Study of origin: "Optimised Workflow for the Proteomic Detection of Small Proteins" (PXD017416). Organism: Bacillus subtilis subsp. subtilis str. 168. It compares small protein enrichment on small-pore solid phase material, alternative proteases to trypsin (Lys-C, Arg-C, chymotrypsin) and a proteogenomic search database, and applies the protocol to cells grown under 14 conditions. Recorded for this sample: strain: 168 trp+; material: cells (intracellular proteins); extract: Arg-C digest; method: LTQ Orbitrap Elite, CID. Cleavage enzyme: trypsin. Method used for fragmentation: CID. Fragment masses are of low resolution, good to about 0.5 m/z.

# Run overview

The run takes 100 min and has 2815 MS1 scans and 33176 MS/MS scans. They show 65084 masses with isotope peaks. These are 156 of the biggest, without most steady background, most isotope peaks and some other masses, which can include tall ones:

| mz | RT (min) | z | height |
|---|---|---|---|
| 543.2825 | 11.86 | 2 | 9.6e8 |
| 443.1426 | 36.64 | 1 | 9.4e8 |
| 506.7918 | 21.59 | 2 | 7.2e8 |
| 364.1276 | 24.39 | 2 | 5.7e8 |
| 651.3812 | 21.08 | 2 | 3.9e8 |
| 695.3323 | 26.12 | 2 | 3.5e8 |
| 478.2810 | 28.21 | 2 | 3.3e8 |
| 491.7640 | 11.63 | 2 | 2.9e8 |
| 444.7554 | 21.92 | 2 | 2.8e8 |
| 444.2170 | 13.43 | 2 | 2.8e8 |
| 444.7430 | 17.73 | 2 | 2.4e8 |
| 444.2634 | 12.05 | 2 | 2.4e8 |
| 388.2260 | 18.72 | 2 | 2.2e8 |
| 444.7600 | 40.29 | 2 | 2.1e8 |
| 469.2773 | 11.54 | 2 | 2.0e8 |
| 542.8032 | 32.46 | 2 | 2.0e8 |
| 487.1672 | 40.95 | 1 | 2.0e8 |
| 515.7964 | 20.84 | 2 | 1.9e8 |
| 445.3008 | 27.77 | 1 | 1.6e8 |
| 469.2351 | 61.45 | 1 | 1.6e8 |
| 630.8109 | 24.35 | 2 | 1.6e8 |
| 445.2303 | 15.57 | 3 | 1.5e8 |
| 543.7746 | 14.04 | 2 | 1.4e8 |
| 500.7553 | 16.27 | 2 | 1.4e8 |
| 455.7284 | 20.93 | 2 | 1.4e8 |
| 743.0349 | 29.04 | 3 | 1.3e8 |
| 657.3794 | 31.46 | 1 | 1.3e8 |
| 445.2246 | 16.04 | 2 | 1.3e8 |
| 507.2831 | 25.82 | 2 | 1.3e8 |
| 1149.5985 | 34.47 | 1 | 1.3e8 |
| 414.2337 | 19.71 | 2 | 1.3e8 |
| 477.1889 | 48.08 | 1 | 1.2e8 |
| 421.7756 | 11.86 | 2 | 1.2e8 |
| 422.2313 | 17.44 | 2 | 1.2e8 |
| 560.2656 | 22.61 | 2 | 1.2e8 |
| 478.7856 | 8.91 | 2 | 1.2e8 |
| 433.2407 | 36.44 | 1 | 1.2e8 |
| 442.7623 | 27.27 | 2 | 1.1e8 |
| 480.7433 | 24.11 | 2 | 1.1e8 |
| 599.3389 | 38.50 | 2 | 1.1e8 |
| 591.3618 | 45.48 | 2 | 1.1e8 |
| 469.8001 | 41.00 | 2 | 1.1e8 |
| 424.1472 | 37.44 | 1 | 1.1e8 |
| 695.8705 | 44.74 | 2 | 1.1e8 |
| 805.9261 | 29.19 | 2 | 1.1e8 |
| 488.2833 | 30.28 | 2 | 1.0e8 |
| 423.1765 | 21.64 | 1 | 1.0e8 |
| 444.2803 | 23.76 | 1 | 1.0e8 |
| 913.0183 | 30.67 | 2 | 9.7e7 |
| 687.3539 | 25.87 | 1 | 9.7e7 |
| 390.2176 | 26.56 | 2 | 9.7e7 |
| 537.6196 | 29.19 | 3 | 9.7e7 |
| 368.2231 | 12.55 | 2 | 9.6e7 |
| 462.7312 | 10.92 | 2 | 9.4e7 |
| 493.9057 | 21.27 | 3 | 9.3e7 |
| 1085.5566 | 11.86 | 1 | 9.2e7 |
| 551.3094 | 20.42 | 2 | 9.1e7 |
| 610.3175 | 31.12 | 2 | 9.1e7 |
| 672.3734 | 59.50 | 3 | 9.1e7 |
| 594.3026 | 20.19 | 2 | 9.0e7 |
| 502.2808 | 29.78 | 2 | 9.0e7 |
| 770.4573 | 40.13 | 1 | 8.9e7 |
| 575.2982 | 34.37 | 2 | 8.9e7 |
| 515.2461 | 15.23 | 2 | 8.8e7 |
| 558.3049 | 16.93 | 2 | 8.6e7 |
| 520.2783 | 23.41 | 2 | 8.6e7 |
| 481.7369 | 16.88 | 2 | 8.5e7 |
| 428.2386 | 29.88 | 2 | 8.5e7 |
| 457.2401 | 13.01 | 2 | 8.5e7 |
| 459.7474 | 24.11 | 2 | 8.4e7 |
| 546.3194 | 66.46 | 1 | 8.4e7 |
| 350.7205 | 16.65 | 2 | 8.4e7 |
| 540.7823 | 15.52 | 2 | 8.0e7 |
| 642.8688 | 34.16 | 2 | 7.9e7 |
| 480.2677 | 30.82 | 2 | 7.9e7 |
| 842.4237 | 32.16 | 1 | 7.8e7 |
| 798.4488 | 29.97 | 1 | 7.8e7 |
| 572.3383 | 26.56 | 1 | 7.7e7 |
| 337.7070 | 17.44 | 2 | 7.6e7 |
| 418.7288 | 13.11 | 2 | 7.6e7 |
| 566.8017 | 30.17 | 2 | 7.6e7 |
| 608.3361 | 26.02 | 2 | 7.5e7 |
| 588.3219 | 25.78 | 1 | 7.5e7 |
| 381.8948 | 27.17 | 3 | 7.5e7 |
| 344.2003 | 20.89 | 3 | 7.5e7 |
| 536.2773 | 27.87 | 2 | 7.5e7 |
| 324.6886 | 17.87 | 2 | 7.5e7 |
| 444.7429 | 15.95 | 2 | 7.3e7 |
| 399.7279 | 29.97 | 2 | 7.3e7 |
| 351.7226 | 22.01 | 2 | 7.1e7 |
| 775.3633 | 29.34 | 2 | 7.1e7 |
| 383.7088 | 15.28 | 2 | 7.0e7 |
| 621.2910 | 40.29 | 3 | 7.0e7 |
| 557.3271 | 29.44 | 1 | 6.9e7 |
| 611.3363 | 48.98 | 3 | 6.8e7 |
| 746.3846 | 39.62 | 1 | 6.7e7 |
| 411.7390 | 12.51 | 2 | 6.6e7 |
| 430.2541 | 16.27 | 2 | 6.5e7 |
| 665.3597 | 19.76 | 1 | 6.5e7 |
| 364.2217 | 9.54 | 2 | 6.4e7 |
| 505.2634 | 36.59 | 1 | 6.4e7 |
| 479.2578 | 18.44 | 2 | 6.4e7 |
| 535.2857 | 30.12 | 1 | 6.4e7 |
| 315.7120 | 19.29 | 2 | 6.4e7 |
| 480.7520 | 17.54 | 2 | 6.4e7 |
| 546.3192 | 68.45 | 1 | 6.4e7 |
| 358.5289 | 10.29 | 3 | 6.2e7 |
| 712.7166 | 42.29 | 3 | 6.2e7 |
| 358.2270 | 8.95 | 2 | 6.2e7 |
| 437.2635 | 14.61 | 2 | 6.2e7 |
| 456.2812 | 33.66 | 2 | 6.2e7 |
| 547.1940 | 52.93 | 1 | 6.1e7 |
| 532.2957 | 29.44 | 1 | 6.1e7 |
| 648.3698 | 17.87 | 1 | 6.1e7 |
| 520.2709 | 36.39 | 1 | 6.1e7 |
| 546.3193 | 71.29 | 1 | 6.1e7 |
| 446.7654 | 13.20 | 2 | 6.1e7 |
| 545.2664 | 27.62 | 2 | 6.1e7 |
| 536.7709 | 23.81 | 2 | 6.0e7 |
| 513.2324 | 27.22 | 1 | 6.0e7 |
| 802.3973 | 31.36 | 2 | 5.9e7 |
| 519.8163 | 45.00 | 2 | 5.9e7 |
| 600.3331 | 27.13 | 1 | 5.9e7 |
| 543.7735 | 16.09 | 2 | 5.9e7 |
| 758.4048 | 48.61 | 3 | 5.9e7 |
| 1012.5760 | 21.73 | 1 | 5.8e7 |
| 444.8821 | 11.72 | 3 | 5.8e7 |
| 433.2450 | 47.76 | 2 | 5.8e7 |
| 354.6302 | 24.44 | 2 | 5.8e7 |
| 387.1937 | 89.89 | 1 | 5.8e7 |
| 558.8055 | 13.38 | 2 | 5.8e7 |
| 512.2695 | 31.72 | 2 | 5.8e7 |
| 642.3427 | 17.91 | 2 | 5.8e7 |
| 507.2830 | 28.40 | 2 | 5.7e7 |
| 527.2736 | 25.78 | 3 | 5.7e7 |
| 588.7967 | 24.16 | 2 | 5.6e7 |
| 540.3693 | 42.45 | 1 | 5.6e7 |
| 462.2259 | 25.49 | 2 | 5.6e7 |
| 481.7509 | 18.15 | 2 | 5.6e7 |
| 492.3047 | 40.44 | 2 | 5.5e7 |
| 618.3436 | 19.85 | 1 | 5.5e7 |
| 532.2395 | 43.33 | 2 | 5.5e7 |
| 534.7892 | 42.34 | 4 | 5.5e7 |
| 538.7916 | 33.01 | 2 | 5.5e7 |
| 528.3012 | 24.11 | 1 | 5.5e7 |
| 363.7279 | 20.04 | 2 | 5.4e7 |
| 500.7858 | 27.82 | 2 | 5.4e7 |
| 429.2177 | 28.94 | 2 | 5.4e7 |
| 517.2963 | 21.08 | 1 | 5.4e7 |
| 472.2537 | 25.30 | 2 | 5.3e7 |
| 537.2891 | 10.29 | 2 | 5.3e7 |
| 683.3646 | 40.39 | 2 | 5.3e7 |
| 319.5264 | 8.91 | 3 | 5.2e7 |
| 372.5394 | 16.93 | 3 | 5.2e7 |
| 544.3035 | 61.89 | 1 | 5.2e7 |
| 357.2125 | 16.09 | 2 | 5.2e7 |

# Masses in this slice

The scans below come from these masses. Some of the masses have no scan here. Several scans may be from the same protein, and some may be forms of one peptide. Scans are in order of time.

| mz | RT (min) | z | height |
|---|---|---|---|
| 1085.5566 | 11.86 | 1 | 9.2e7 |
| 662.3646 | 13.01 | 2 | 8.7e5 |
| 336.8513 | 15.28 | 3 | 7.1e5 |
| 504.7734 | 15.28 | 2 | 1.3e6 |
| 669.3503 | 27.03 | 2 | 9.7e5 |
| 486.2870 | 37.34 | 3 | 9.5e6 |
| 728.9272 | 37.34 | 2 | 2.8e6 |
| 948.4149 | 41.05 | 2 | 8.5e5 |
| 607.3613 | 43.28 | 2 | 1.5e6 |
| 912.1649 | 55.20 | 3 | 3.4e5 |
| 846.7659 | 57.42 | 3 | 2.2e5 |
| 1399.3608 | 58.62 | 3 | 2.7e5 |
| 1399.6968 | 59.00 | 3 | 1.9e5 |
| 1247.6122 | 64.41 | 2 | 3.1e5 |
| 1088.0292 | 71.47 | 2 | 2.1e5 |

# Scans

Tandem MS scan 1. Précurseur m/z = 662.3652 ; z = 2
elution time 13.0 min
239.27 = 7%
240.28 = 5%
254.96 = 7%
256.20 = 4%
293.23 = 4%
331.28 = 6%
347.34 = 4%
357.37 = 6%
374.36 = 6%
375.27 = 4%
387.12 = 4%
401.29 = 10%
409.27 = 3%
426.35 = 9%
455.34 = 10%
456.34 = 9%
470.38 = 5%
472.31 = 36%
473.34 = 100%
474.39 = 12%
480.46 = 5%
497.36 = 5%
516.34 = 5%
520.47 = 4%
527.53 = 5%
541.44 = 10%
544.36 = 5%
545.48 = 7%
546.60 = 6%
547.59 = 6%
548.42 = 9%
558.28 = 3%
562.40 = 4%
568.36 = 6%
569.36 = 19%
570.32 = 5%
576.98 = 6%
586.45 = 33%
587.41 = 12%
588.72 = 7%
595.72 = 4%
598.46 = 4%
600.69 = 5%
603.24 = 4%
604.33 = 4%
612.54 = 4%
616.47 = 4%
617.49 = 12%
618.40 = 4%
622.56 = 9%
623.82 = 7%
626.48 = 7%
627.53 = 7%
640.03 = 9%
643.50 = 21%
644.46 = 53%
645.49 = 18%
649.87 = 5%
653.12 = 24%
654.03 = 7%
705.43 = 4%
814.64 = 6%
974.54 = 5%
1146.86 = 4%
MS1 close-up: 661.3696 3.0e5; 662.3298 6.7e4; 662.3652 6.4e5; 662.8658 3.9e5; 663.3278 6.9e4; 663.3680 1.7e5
Match: none found

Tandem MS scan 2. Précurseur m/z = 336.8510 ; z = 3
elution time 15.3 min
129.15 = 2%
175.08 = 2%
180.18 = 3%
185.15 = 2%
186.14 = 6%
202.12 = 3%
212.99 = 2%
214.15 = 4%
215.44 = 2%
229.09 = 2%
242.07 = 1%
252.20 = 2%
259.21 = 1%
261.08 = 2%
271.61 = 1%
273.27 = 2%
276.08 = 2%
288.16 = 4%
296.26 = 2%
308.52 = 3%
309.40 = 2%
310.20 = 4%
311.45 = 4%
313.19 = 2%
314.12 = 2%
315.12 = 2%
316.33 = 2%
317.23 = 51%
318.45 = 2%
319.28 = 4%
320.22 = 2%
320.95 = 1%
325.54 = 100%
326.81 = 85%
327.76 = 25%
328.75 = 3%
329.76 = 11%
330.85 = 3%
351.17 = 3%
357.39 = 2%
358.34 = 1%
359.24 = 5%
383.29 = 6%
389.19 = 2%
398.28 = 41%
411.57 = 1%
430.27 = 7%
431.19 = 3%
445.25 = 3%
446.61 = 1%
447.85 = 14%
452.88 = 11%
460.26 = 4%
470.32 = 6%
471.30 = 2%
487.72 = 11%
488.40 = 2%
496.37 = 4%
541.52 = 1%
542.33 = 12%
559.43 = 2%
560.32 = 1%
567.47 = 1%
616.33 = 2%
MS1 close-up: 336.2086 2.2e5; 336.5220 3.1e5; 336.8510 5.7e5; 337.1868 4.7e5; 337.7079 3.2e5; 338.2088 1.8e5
Match: NVHPMAALR
Chance of being right: 99%
Protein: Citrate synthase 2 (citZ, P39120)
Peaks accounted for:
a2 186.14
b2 214.15
y2 288.16
b6^2 325.54
y6^2 329.76
b3 351.17
y3 359.24
y7^2 398.28
y4 430.27
y8^2 447.85

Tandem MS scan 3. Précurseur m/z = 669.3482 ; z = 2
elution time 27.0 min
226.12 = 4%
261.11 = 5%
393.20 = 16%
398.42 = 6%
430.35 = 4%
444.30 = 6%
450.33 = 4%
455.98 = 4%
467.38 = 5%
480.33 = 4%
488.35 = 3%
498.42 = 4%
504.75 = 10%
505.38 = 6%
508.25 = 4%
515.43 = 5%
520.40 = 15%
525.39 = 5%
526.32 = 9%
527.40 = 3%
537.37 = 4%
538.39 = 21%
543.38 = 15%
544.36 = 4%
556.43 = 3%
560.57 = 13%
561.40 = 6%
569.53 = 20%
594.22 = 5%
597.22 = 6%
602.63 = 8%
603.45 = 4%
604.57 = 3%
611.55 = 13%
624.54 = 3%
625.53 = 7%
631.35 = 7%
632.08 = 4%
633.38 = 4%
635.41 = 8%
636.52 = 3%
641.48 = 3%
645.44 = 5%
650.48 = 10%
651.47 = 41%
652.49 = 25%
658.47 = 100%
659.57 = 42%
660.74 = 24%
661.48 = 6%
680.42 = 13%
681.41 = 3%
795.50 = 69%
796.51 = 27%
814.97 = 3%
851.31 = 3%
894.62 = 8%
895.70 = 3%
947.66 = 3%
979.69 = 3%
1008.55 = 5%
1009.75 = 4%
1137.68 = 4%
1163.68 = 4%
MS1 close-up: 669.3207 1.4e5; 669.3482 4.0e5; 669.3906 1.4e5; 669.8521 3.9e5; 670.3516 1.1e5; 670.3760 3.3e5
Compared with scan 2, this peptide measures about 329.15 Da heavier. Recurring here: scan 2's y4 and y7^2. Shifted by that mass: scan 2's b2 to 543.38 (b5 here), b3 to 680.42 (b6 here).
Match: SLENVHPMAALR
Chance of being right: 99%
Protein: Citrate synthase 2 (citZ, P39120)
Peaks accounted for:
y7^2 398.42
y4 430.35
b4 444.30
y9^2 504.75
a5 515.43
b5-H2O 525.39
b5-NH3 526.32
b5-NH3 13C 527.40
b5 543.38
y10-H2O^2 560.57
y5 561.40
y10^2 569.53
y6-NH3 641.48
y6 658.47
y6 13C 659.57
b6 680.42
b6 13C 681.41
y7 795.50
y7 13C 796.51
y8 894.62
y8 13C 895.70
b9 979.69
y9 1008.55
y9 13C 1009.75
y10 1137.68
b11 1163.68

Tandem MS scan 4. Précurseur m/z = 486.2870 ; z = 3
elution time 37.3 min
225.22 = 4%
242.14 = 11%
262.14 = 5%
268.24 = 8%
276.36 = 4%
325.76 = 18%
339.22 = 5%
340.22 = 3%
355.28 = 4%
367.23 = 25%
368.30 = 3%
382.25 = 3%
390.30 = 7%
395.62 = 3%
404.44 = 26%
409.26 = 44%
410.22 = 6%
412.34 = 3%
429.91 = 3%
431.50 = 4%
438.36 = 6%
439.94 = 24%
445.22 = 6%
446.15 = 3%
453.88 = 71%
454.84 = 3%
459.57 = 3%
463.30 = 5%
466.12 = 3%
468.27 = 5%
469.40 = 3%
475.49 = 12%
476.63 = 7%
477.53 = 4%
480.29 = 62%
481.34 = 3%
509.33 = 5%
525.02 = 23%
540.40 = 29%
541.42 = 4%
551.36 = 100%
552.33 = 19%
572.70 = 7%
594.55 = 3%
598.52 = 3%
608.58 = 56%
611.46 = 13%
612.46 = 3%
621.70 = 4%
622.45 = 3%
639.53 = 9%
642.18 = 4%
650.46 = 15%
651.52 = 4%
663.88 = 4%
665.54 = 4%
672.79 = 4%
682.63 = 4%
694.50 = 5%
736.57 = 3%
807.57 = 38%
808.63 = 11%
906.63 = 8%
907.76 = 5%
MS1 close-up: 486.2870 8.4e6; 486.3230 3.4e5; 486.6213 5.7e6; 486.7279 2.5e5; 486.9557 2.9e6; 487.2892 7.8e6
Match: LQAKVPGLVAAFSR
Chance of being right: 90%
Protein: Citrate synthase 2 (citZ, P39120)
Peaks accounted for:
b2 242.14
y2 262.14
y6^2 325.76
b8^2 404.44
y3 409.26
y3 13C 410.22
b9^2 453.88
y4-NH3 463.30
y4 480.29
y4 13C 481.34
b11^2 525.02
b5 540.40
b5 13C 541.42
y5 551.36
y5 13C 552.33
b12^2 598.52
y12^2 608.58
y6 650.46
y6 13C 651.52
b7 694.50
b8 807.57
b8 13C 808.63
b9 906.63
b9 13C 907.76

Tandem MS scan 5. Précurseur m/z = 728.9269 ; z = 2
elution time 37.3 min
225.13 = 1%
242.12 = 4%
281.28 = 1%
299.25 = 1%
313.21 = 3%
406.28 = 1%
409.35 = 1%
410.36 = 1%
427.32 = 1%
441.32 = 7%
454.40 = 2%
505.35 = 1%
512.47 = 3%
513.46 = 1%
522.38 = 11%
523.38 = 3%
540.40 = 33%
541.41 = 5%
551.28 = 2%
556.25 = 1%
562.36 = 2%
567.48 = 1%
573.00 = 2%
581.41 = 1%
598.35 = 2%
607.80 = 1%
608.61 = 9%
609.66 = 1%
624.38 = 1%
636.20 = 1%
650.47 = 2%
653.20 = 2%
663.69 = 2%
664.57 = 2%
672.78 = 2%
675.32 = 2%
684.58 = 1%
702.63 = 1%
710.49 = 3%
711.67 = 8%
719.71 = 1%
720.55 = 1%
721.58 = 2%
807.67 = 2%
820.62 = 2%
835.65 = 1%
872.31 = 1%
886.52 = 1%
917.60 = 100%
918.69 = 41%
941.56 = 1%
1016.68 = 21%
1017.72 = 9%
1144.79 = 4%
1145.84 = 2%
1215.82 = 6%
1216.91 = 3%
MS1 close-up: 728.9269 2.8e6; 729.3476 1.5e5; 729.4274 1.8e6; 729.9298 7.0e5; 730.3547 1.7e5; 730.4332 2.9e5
The same neutral mass as scan 4, in a different charge state and at about the same time. Shared peaks include scan 4's b2, b5 and y12^2.
Match: LQAKVPGLVAAFSR
Chance of being right: 90%
Protein: Citrate synthase 2 (citZ, P39120)
Peaks accounted for:
b2 242.12
b3 313.21
b4 441.32
a5 512.47
b5-H2O 522.38
b5 540.40
b5 13C 541.41
y12^2 608.61
y9 917.60
y9 13C 918.69
y10 1016.68
y10 13C 1017.72
y11 1144.79
y11 13C 1145.84
y12 1215.82
y12 13C 1216.91

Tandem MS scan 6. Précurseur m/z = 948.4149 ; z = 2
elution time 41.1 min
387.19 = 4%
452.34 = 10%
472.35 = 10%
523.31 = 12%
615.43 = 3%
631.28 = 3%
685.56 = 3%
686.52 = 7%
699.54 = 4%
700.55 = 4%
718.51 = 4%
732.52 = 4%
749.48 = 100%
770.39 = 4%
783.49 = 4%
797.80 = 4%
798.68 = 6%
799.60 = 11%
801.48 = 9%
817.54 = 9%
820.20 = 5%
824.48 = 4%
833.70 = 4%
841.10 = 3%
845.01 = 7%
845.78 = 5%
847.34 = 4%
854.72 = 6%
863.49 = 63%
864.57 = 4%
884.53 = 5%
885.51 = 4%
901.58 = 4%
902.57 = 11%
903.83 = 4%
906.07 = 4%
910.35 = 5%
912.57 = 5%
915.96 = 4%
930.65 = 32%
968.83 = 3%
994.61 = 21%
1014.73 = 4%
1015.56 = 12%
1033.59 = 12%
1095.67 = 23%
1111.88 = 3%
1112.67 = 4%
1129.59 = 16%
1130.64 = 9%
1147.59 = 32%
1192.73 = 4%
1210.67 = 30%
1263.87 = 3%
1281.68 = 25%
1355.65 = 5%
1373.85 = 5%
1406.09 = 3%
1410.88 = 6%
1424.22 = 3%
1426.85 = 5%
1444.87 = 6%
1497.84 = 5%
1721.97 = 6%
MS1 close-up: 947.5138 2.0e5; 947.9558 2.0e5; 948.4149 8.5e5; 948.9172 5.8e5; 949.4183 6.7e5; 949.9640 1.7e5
Match: GLLDSEADTMNPEANYR
Chance of being right: 90%
Protein: Citrate synthase 2 (citZ, P39120)
Peaks accounted for:
y3 452.34
y4 523.31
b6 615.43
b7 686.52
y6-NH3 732.52
y6 749.48
b8-H2O 783.49
b8 801.48
y7 863.49
y7 13C 864.57
b9-H2O 884.53
b9-H2O 13C 885.51
b9 902.57
y8 994.61
b10-H2O 1015.56
b10 1033.59
y9 1095.67
b11-H2O 1129.59
b11 1147.59
y10-H2O 1192.73
y10 1210.67
y11 1281.68
b13-H2O 1355.65
b13 1373.85
y12 1410.88
b14-H2O 1426.85
b14 1444.87
y13 1497.84
b16 1721.97

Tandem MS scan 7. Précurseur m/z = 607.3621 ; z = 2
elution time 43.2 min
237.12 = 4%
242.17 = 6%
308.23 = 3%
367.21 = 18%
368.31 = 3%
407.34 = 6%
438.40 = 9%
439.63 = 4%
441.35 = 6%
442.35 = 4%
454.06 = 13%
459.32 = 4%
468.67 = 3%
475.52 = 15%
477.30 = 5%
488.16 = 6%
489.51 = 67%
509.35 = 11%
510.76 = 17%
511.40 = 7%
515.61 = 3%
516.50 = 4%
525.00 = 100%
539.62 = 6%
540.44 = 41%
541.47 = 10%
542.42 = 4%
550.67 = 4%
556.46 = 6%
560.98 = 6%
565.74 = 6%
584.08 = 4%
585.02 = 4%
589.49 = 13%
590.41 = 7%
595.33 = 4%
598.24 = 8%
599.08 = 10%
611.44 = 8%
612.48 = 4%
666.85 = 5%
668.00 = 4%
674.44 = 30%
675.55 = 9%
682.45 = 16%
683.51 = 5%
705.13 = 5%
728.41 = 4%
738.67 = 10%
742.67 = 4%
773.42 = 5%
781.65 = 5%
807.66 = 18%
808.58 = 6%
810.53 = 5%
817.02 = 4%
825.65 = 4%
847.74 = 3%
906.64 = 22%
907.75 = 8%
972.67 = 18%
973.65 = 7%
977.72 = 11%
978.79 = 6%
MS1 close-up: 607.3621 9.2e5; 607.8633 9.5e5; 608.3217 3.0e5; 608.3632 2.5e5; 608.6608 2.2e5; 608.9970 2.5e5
Against scan 4, this peptide measures about 243.13 Da lighter. Shared peaks include scan 4's b2, b5, b8, b9, b9^2 and b11^2. Shifted by that mass: that scan's y4 to 237.12 (y2 here), y5 to 308.23 (y3 here), y6 to 407.34 (y4 here).
Match: LQAKVPGLVAAF
Chance of being right: 99%
Protein: Citrate synthase 2 (citZ, P39120)
Peaks accounted for:
y2 237.12
b2 242.17
y3 308.23
y4 407.34
b4 441.35
b9^2 454.06
b10^2 489.51
b11^2 525.00
b5 540.44
b5 13C 541.47
y7 674.44
y7 13C 675.55
b8 807.66
b8 13C 808.58
b9 906.64
b9 13C 907.75
y10 972.67
y10 13C 973.65
b10 977.72
b10 13C 978.79

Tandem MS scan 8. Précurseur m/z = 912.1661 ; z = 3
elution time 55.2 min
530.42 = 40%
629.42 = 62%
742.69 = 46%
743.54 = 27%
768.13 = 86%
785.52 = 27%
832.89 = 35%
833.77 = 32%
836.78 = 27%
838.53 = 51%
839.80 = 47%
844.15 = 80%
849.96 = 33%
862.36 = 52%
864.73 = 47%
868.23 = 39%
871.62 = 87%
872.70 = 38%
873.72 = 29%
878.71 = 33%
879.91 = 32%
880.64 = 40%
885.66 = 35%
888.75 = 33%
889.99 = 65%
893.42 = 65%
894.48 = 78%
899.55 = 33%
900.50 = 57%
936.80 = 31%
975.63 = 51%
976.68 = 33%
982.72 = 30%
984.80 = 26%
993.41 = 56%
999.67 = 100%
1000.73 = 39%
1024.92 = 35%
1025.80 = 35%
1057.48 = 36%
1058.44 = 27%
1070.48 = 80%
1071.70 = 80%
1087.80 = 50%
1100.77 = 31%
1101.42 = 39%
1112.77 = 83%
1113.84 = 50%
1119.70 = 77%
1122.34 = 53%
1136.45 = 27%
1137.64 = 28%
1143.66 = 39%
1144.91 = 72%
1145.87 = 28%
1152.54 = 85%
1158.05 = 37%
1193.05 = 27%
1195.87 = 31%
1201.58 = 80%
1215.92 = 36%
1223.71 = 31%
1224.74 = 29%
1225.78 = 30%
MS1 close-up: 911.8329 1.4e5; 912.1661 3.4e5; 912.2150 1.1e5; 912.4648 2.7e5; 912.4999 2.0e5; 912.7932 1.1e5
Match: GFQSNSKIITTSDEILQELVNLKR picked at isotope +1
Chance of being right: 95%
Protein: Flagellar basal-body rod protein FlgG (flgG, P23446)
Peaks accounted for:
y4 530.42
y5 629.42
y6 742.69
y6 13C 743.54
b16^2 868.23
y7 871.62
y7 13C 872.70
y16^2 936.80
b9 975.63
b9 13C 976.68
y8-NH3 982.72
y17^2 993.41
y8 999.67
y8 13C 1000.73
y18^2 1057.48
y19^2 1100.77
y9 1112.77
y9 13C 1113.84
y20^2 1158.05
y21^2 1201.58
y10 1225.78

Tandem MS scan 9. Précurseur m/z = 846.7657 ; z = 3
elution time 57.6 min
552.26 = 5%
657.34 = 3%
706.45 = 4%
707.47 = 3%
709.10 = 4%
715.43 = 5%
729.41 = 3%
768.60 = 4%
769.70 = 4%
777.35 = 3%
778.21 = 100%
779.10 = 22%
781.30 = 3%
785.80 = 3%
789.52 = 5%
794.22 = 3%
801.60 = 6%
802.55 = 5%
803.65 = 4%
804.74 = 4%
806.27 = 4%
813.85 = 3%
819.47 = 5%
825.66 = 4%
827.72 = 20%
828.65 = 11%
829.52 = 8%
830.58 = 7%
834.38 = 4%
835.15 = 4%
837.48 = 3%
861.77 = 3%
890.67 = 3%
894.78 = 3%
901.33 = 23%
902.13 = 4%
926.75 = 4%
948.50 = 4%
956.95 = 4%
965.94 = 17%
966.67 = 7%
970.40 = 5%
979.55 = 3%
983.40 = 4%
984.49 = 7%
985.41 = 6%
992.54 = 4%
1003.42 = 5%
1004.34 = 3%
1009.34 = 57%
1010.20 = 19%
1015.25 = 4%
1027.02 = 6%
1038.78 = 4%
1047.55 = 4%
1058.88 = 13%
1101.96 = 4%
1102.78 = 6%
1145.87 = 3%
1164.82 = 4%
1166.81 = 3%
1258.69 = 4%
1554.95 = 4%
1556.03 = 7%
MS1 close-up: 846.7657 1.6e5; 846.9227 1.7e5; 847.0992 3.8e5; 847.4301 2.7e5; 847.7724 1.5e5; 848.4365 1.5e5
Match: YN[+0.9840]GSVSEFVPPEVELALQQKFR
Chance of being right: 60%
Protein: Phosphopantetheine adenylyltransferase (coaD, O34797), if the peptide is right
Peaks accounted for:
y5 706.45
y13^2 778.21
y6 819.47
y14^2 827.72
y15^2 901.33
y16^2 965.94
b9 984.49
y17^2 1009.34
y18^2 1058.88
y13 1554.95

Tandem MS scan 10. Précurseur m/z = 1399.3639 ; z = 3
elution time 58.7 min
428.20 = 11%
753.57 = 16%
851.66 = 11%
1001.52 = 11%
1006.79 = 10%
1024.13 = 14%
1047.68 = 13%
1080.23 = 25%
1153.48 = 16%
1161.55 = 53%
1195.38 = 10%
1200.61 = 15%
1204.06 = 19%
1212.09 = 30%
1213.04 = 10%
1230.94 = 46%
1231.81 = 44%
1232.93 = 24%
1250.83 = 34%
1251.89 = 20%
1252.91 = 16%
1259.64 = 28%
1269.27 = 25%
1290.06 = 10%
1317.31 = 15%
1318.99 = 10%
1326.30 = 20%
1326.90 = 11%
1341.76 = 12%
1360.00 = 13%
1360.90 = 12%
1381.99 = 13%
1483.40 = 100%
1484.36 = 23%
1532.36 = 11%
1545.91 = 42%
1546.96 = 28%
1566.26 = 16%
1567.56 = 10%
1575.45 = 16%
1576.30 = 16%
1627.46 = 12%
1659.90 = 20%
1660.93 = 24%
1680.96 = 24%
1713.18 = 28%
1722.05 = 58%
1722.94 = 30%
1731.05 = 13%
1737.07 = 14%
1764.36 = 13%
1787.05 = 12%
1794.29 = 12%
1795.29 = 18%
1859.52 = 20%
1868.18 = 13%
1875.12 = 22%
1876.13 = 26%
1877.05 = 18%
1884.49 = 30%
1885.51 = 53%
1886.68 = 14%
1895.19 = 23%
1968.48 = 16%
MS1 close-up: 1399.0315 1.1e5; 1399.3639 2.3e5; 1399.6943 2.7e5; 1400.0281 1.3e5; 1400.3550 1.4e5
Match: KGLEPVEPREDYGIAEN[+0.9840]FLYTLNGEEPSPIEVEAFNK picked at isotope +1
Chance of being right: 75%
Also possible: KGLEPVEPREDYGIAENFLYTLN[+0.9840]GEEPSPIEVEAFNK picked at isotope +1, probability 15%
Protein: Citrate synthase 2 (citZ, P39120)
Peaks accounted for (first sequence):
b4 428.20
b7 753.57
b9 1006.79
b19^2 1080.23
b20^2 1161.55
b21^2 1212.09
y11 1230.94
y11 13C 1231.81
b11 1250.83
b11 13C 1251.89
y12-H2O 1341.76
y12 1360.00
y12 13C 1360.90
b26^2 1483.40
y14 1545.91
y14 13C 1546.96
b28^2 1575.45
y15 1659.90
y15 13C 1660.93
y30-H2O^2 1713.18
y30^2 1722.05
y33^2 1884.49
b34-H2O^2 1885.51

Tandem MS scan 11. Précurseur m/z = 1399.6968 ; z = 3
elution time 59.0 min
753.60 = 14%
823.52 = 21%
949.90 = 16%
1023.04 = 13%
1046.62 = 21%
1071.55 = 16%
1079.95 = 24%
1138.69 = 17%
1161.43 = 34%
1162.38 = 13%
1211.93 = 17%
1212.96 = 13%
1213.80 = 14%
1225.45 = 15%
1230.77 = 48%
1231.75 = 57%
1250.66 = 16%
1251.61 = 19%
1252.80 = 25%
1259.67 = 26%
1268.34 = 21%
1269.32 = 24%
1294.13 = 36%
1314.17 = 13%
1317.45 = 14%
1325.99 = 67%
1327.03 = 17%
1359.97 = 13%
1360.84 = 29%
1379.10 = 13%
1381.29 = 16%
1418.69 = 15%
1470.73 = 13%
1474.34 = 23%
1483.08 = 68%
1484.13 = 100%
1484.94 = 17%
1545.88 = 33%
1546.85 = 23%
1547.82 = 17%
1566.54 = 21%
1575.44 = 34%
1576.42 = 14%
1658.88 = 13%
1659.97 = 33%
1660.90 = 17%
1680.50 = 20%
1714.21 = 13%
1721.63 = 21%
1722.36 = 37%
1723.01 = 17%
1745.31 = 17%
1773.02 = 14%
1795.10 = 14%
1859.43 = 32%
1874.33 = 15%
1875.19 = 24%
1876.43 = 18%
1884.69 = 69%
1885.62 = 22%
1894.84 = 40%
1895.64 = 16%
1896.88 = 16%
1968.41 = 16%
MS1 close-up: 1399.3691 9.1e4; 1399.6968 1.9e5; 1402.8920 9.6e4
Match: KGLEPVEPREDYGIAENFLYTLN[+0.9840]GEEPSPIEVEAFNK picked at isotope +2
Chance of being right: 75%
Also possible: KGLEPVEPREDYGIAEN[+0.9840]FLYTLNGEEPSPIEVEAFNK picked at isotope +2, probability 15%
Protein: Citrate synthase 2 (citZ, P39120)
Peaks accounted for (first sequence):
b7 753.60
b17^2 or y8 949.90
b18^2 1023.04
y9 1046.62
b19^2 1079.95
b20^2 1161.43
b21^2 1211.93
y11-NH3 1213.80
y11 1230.77
b11 1250.66
b22^2 1268.34
b23^2 1325.99
y12 1359.97
b25^2 1418.69
b13 1470.73
b26-H2O^2 1474.34
b26^2 1483.08
y14 1545.88
y14 13C 1546.85
b28-H2O^2 1566.54
b28^2 1575.44
b30^2 1680.50
b31^2 1745.31
y17 1875.19
y33^2 1884.69
b34^2 1894.84
b35^2 1968.41

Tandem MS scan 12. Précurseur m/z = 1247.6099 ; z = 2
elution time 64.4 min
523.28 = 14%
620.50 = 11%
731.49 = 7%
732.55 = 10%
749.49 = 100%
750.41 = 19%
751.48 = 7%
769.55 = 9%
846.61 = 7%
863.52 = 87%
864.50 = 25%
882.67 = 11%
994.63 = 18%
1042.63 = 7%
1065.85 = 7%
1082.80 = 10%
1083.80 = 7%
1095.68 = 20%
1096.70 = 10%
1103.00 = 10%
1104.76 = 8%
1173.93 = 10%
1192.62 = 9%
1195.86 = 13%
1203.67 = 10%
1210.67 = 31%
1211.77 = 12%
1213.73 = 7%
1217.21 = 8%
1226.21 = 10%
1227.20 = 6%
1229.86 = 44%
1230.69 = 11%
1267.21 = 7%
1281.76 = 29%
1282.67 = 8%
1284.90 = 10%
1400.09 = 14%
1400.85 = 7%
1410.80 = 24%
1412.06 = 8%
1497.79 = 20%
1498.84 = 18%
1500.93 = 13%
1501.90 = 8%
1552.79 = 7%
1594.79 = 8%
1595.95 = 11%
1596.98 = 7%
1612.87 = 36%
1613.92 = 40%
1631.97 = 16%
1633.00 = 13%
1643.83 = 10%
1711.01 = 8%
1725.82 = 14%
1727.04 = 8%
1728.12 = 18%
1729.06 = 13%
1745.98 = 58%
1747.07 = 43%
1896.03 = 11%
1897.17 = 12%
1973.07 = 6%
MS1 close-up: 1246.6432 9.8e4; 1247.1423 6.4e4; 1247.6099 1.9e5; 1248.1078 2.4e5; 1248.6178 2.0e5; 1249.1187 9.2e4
Compared with scan 6, this peptide measures about 598.39 Da heavier. Shared peaks include scan 6's y6, y7, y8, y9, y10, y11, y12 and y13. Moved by the same mass: that scan's b6 to 1213.73 (b12 here), b7 to 1284.90 (b13 here), b9 to 1500.93 (b15 here), b10 to 1631.97 (b16 here), b11 to 1745.98 (b17 here).
Match: TAISLLGLLDSEADTMNPEANYR
Chance of being right: 99%
Protein: Citrate synthase 2 (citZ, P39120)
Peaks accounted for:
y4 523.28
y6-H2O 731.49
y6-NH3 732.55
y6 749.49
y6 13C 750.41
b8 769.55
y7-NH3 846.61
y7 863.52
y7 13C 864.50
b9 882.67
y8 994.63
y9 1095.68
y9 13C 1096.70
y10-H2O 1192.62
b12-H2O 1195.86
y10 1210.67
y10 13C 1211.77
b12 1213.73
y11 1281.76
y11 13C 1282.67
b13 1284.90
y12 1410.80
y13 1497.79
y13 13C 1498.84
b15 1500.93
b15 13C 1501.90
y14-H2O 1594.79
y14 1612.87
b16-H2O 1613.92
b16 1631.97
b16 13C 1633.00
y15 1725.82
b17 1745.98
b17 13C 1747.07
y17 1896.03
y17 13C 1897.17

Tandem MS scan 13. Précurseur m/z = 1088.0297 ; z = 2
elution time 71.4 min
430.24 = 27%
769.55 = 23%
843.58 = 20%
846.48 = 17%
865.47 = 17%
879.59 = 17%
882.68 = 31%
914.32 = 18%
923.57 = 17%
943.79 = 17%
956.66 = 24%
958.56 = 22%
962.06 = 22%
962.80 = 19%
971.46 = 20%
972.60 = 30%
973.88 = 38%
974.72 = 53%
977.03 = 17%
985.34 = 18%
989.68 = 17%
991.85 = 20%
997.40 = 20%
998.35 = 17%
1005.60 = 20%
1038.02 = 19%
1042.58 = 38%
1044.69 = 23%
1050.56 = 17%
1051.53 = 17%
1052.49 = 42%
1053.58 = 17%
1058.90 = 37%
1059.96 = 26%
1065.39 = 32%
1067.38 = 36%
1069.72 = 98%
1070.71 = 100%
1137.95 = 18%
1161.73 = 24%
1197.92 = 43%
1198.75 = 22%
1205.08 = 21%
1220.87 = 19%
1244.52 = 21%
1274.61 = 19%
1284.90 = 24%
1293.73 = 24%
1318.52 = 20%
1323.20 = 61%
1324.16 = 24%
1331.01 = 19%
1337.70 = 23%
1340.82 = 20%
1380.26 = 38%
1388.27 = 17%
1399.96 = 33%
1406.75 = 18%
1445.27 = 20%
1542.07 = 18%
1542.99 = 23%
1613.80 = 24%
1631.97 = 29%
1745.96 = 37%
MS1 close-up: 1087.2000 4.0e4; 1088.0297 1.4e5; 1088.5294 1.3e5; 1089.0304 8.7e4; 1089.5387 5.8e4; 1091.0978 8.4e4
Compared with scan 12, the neutral mass is about 319.16 Da lighter. Recurring here: that scan's b8, b9, b13, b16 and b17. Shifted by that mass: that scan's y6 to 430.24 (y4 here), y14 to 1293.73 (y12 here), y15 to 1406.75 (y13 here).
Match: TAISLLGLLDSEADTMNPEAN
Chance of being right: 80%
Protein: Citrate synthase 2 (citZ, P39120), if the peptide is right
Peaks accounted for:
y4 430.24
b8 769.55
b9 882.68
b13 1284.90
y12 1293.73
b14 1399.96
y13 1406.75
b16-H2O 1613.80
b16 1631.97
b17 1745.96

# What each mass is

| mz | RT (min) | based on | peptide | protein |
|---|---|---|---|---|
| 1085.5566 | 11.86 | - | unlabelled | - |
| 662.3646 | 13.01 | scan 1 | unlabelled | - |
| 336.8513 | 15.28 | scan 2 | NVHPMAALR | citZ |
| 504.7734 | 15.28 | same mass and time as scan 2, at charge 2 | NVHPMAALR | citZ |
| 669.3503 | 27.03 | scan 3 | SLENVHPMAALR | citZ |
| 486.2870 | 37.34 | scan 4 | LQAKVPGLVAAFSR | citZ |
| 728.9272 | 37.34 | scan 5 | LQAKVPGLVAAFSR | citZ |
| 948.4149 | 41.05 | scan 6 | GLLDSEADTMNPEANYR | citZ |
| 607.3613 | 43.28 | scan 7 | LQAKVPGLVAAF | citZ |
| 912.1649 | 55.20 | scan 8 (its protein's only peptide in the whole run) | GFQSNSKIITTSDEILQELVNLKR picked at isotope +1 | flgG (rests on one peptide) |
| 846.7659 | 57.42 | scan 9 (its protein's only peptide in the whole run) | YN[+0.9840]GSVSEFVPPEVELALQQKFR (uncertain) | coaD, if the peptide is right (rests on one peptide) |
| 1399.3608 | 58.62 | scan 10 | KGLEPVEPREDYGIAEN[+0.9840]FLYTLNGEEPSPIEVEAFNK picked at isotope +1 (uncertain) | citZ |
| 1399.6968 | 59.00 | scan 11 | KGLEPVEPREDYGIAENFLYTLN[+0.9840]GEEPSPIEVEAFNK picked at isotope +2 (uncertain) | citZ |
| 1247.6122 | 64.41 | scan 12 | TAISLLGLLDSEADTMNPEANYR | citZ |
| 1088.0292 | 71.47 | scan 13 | TAISLLGLLDSEADTMNPEAN (uncertain) | citZ, if the peptide is right |

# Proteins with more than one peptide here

- Scans 2, 3, 4, 5, 6, 7, 10, 11 and 12: 7 peptides of Citrate synthase 2 (citZ, P39120). These scans cover residues 84-118, 123-136 and 139-175 of its 372 residues. Scan 13 may belong here too.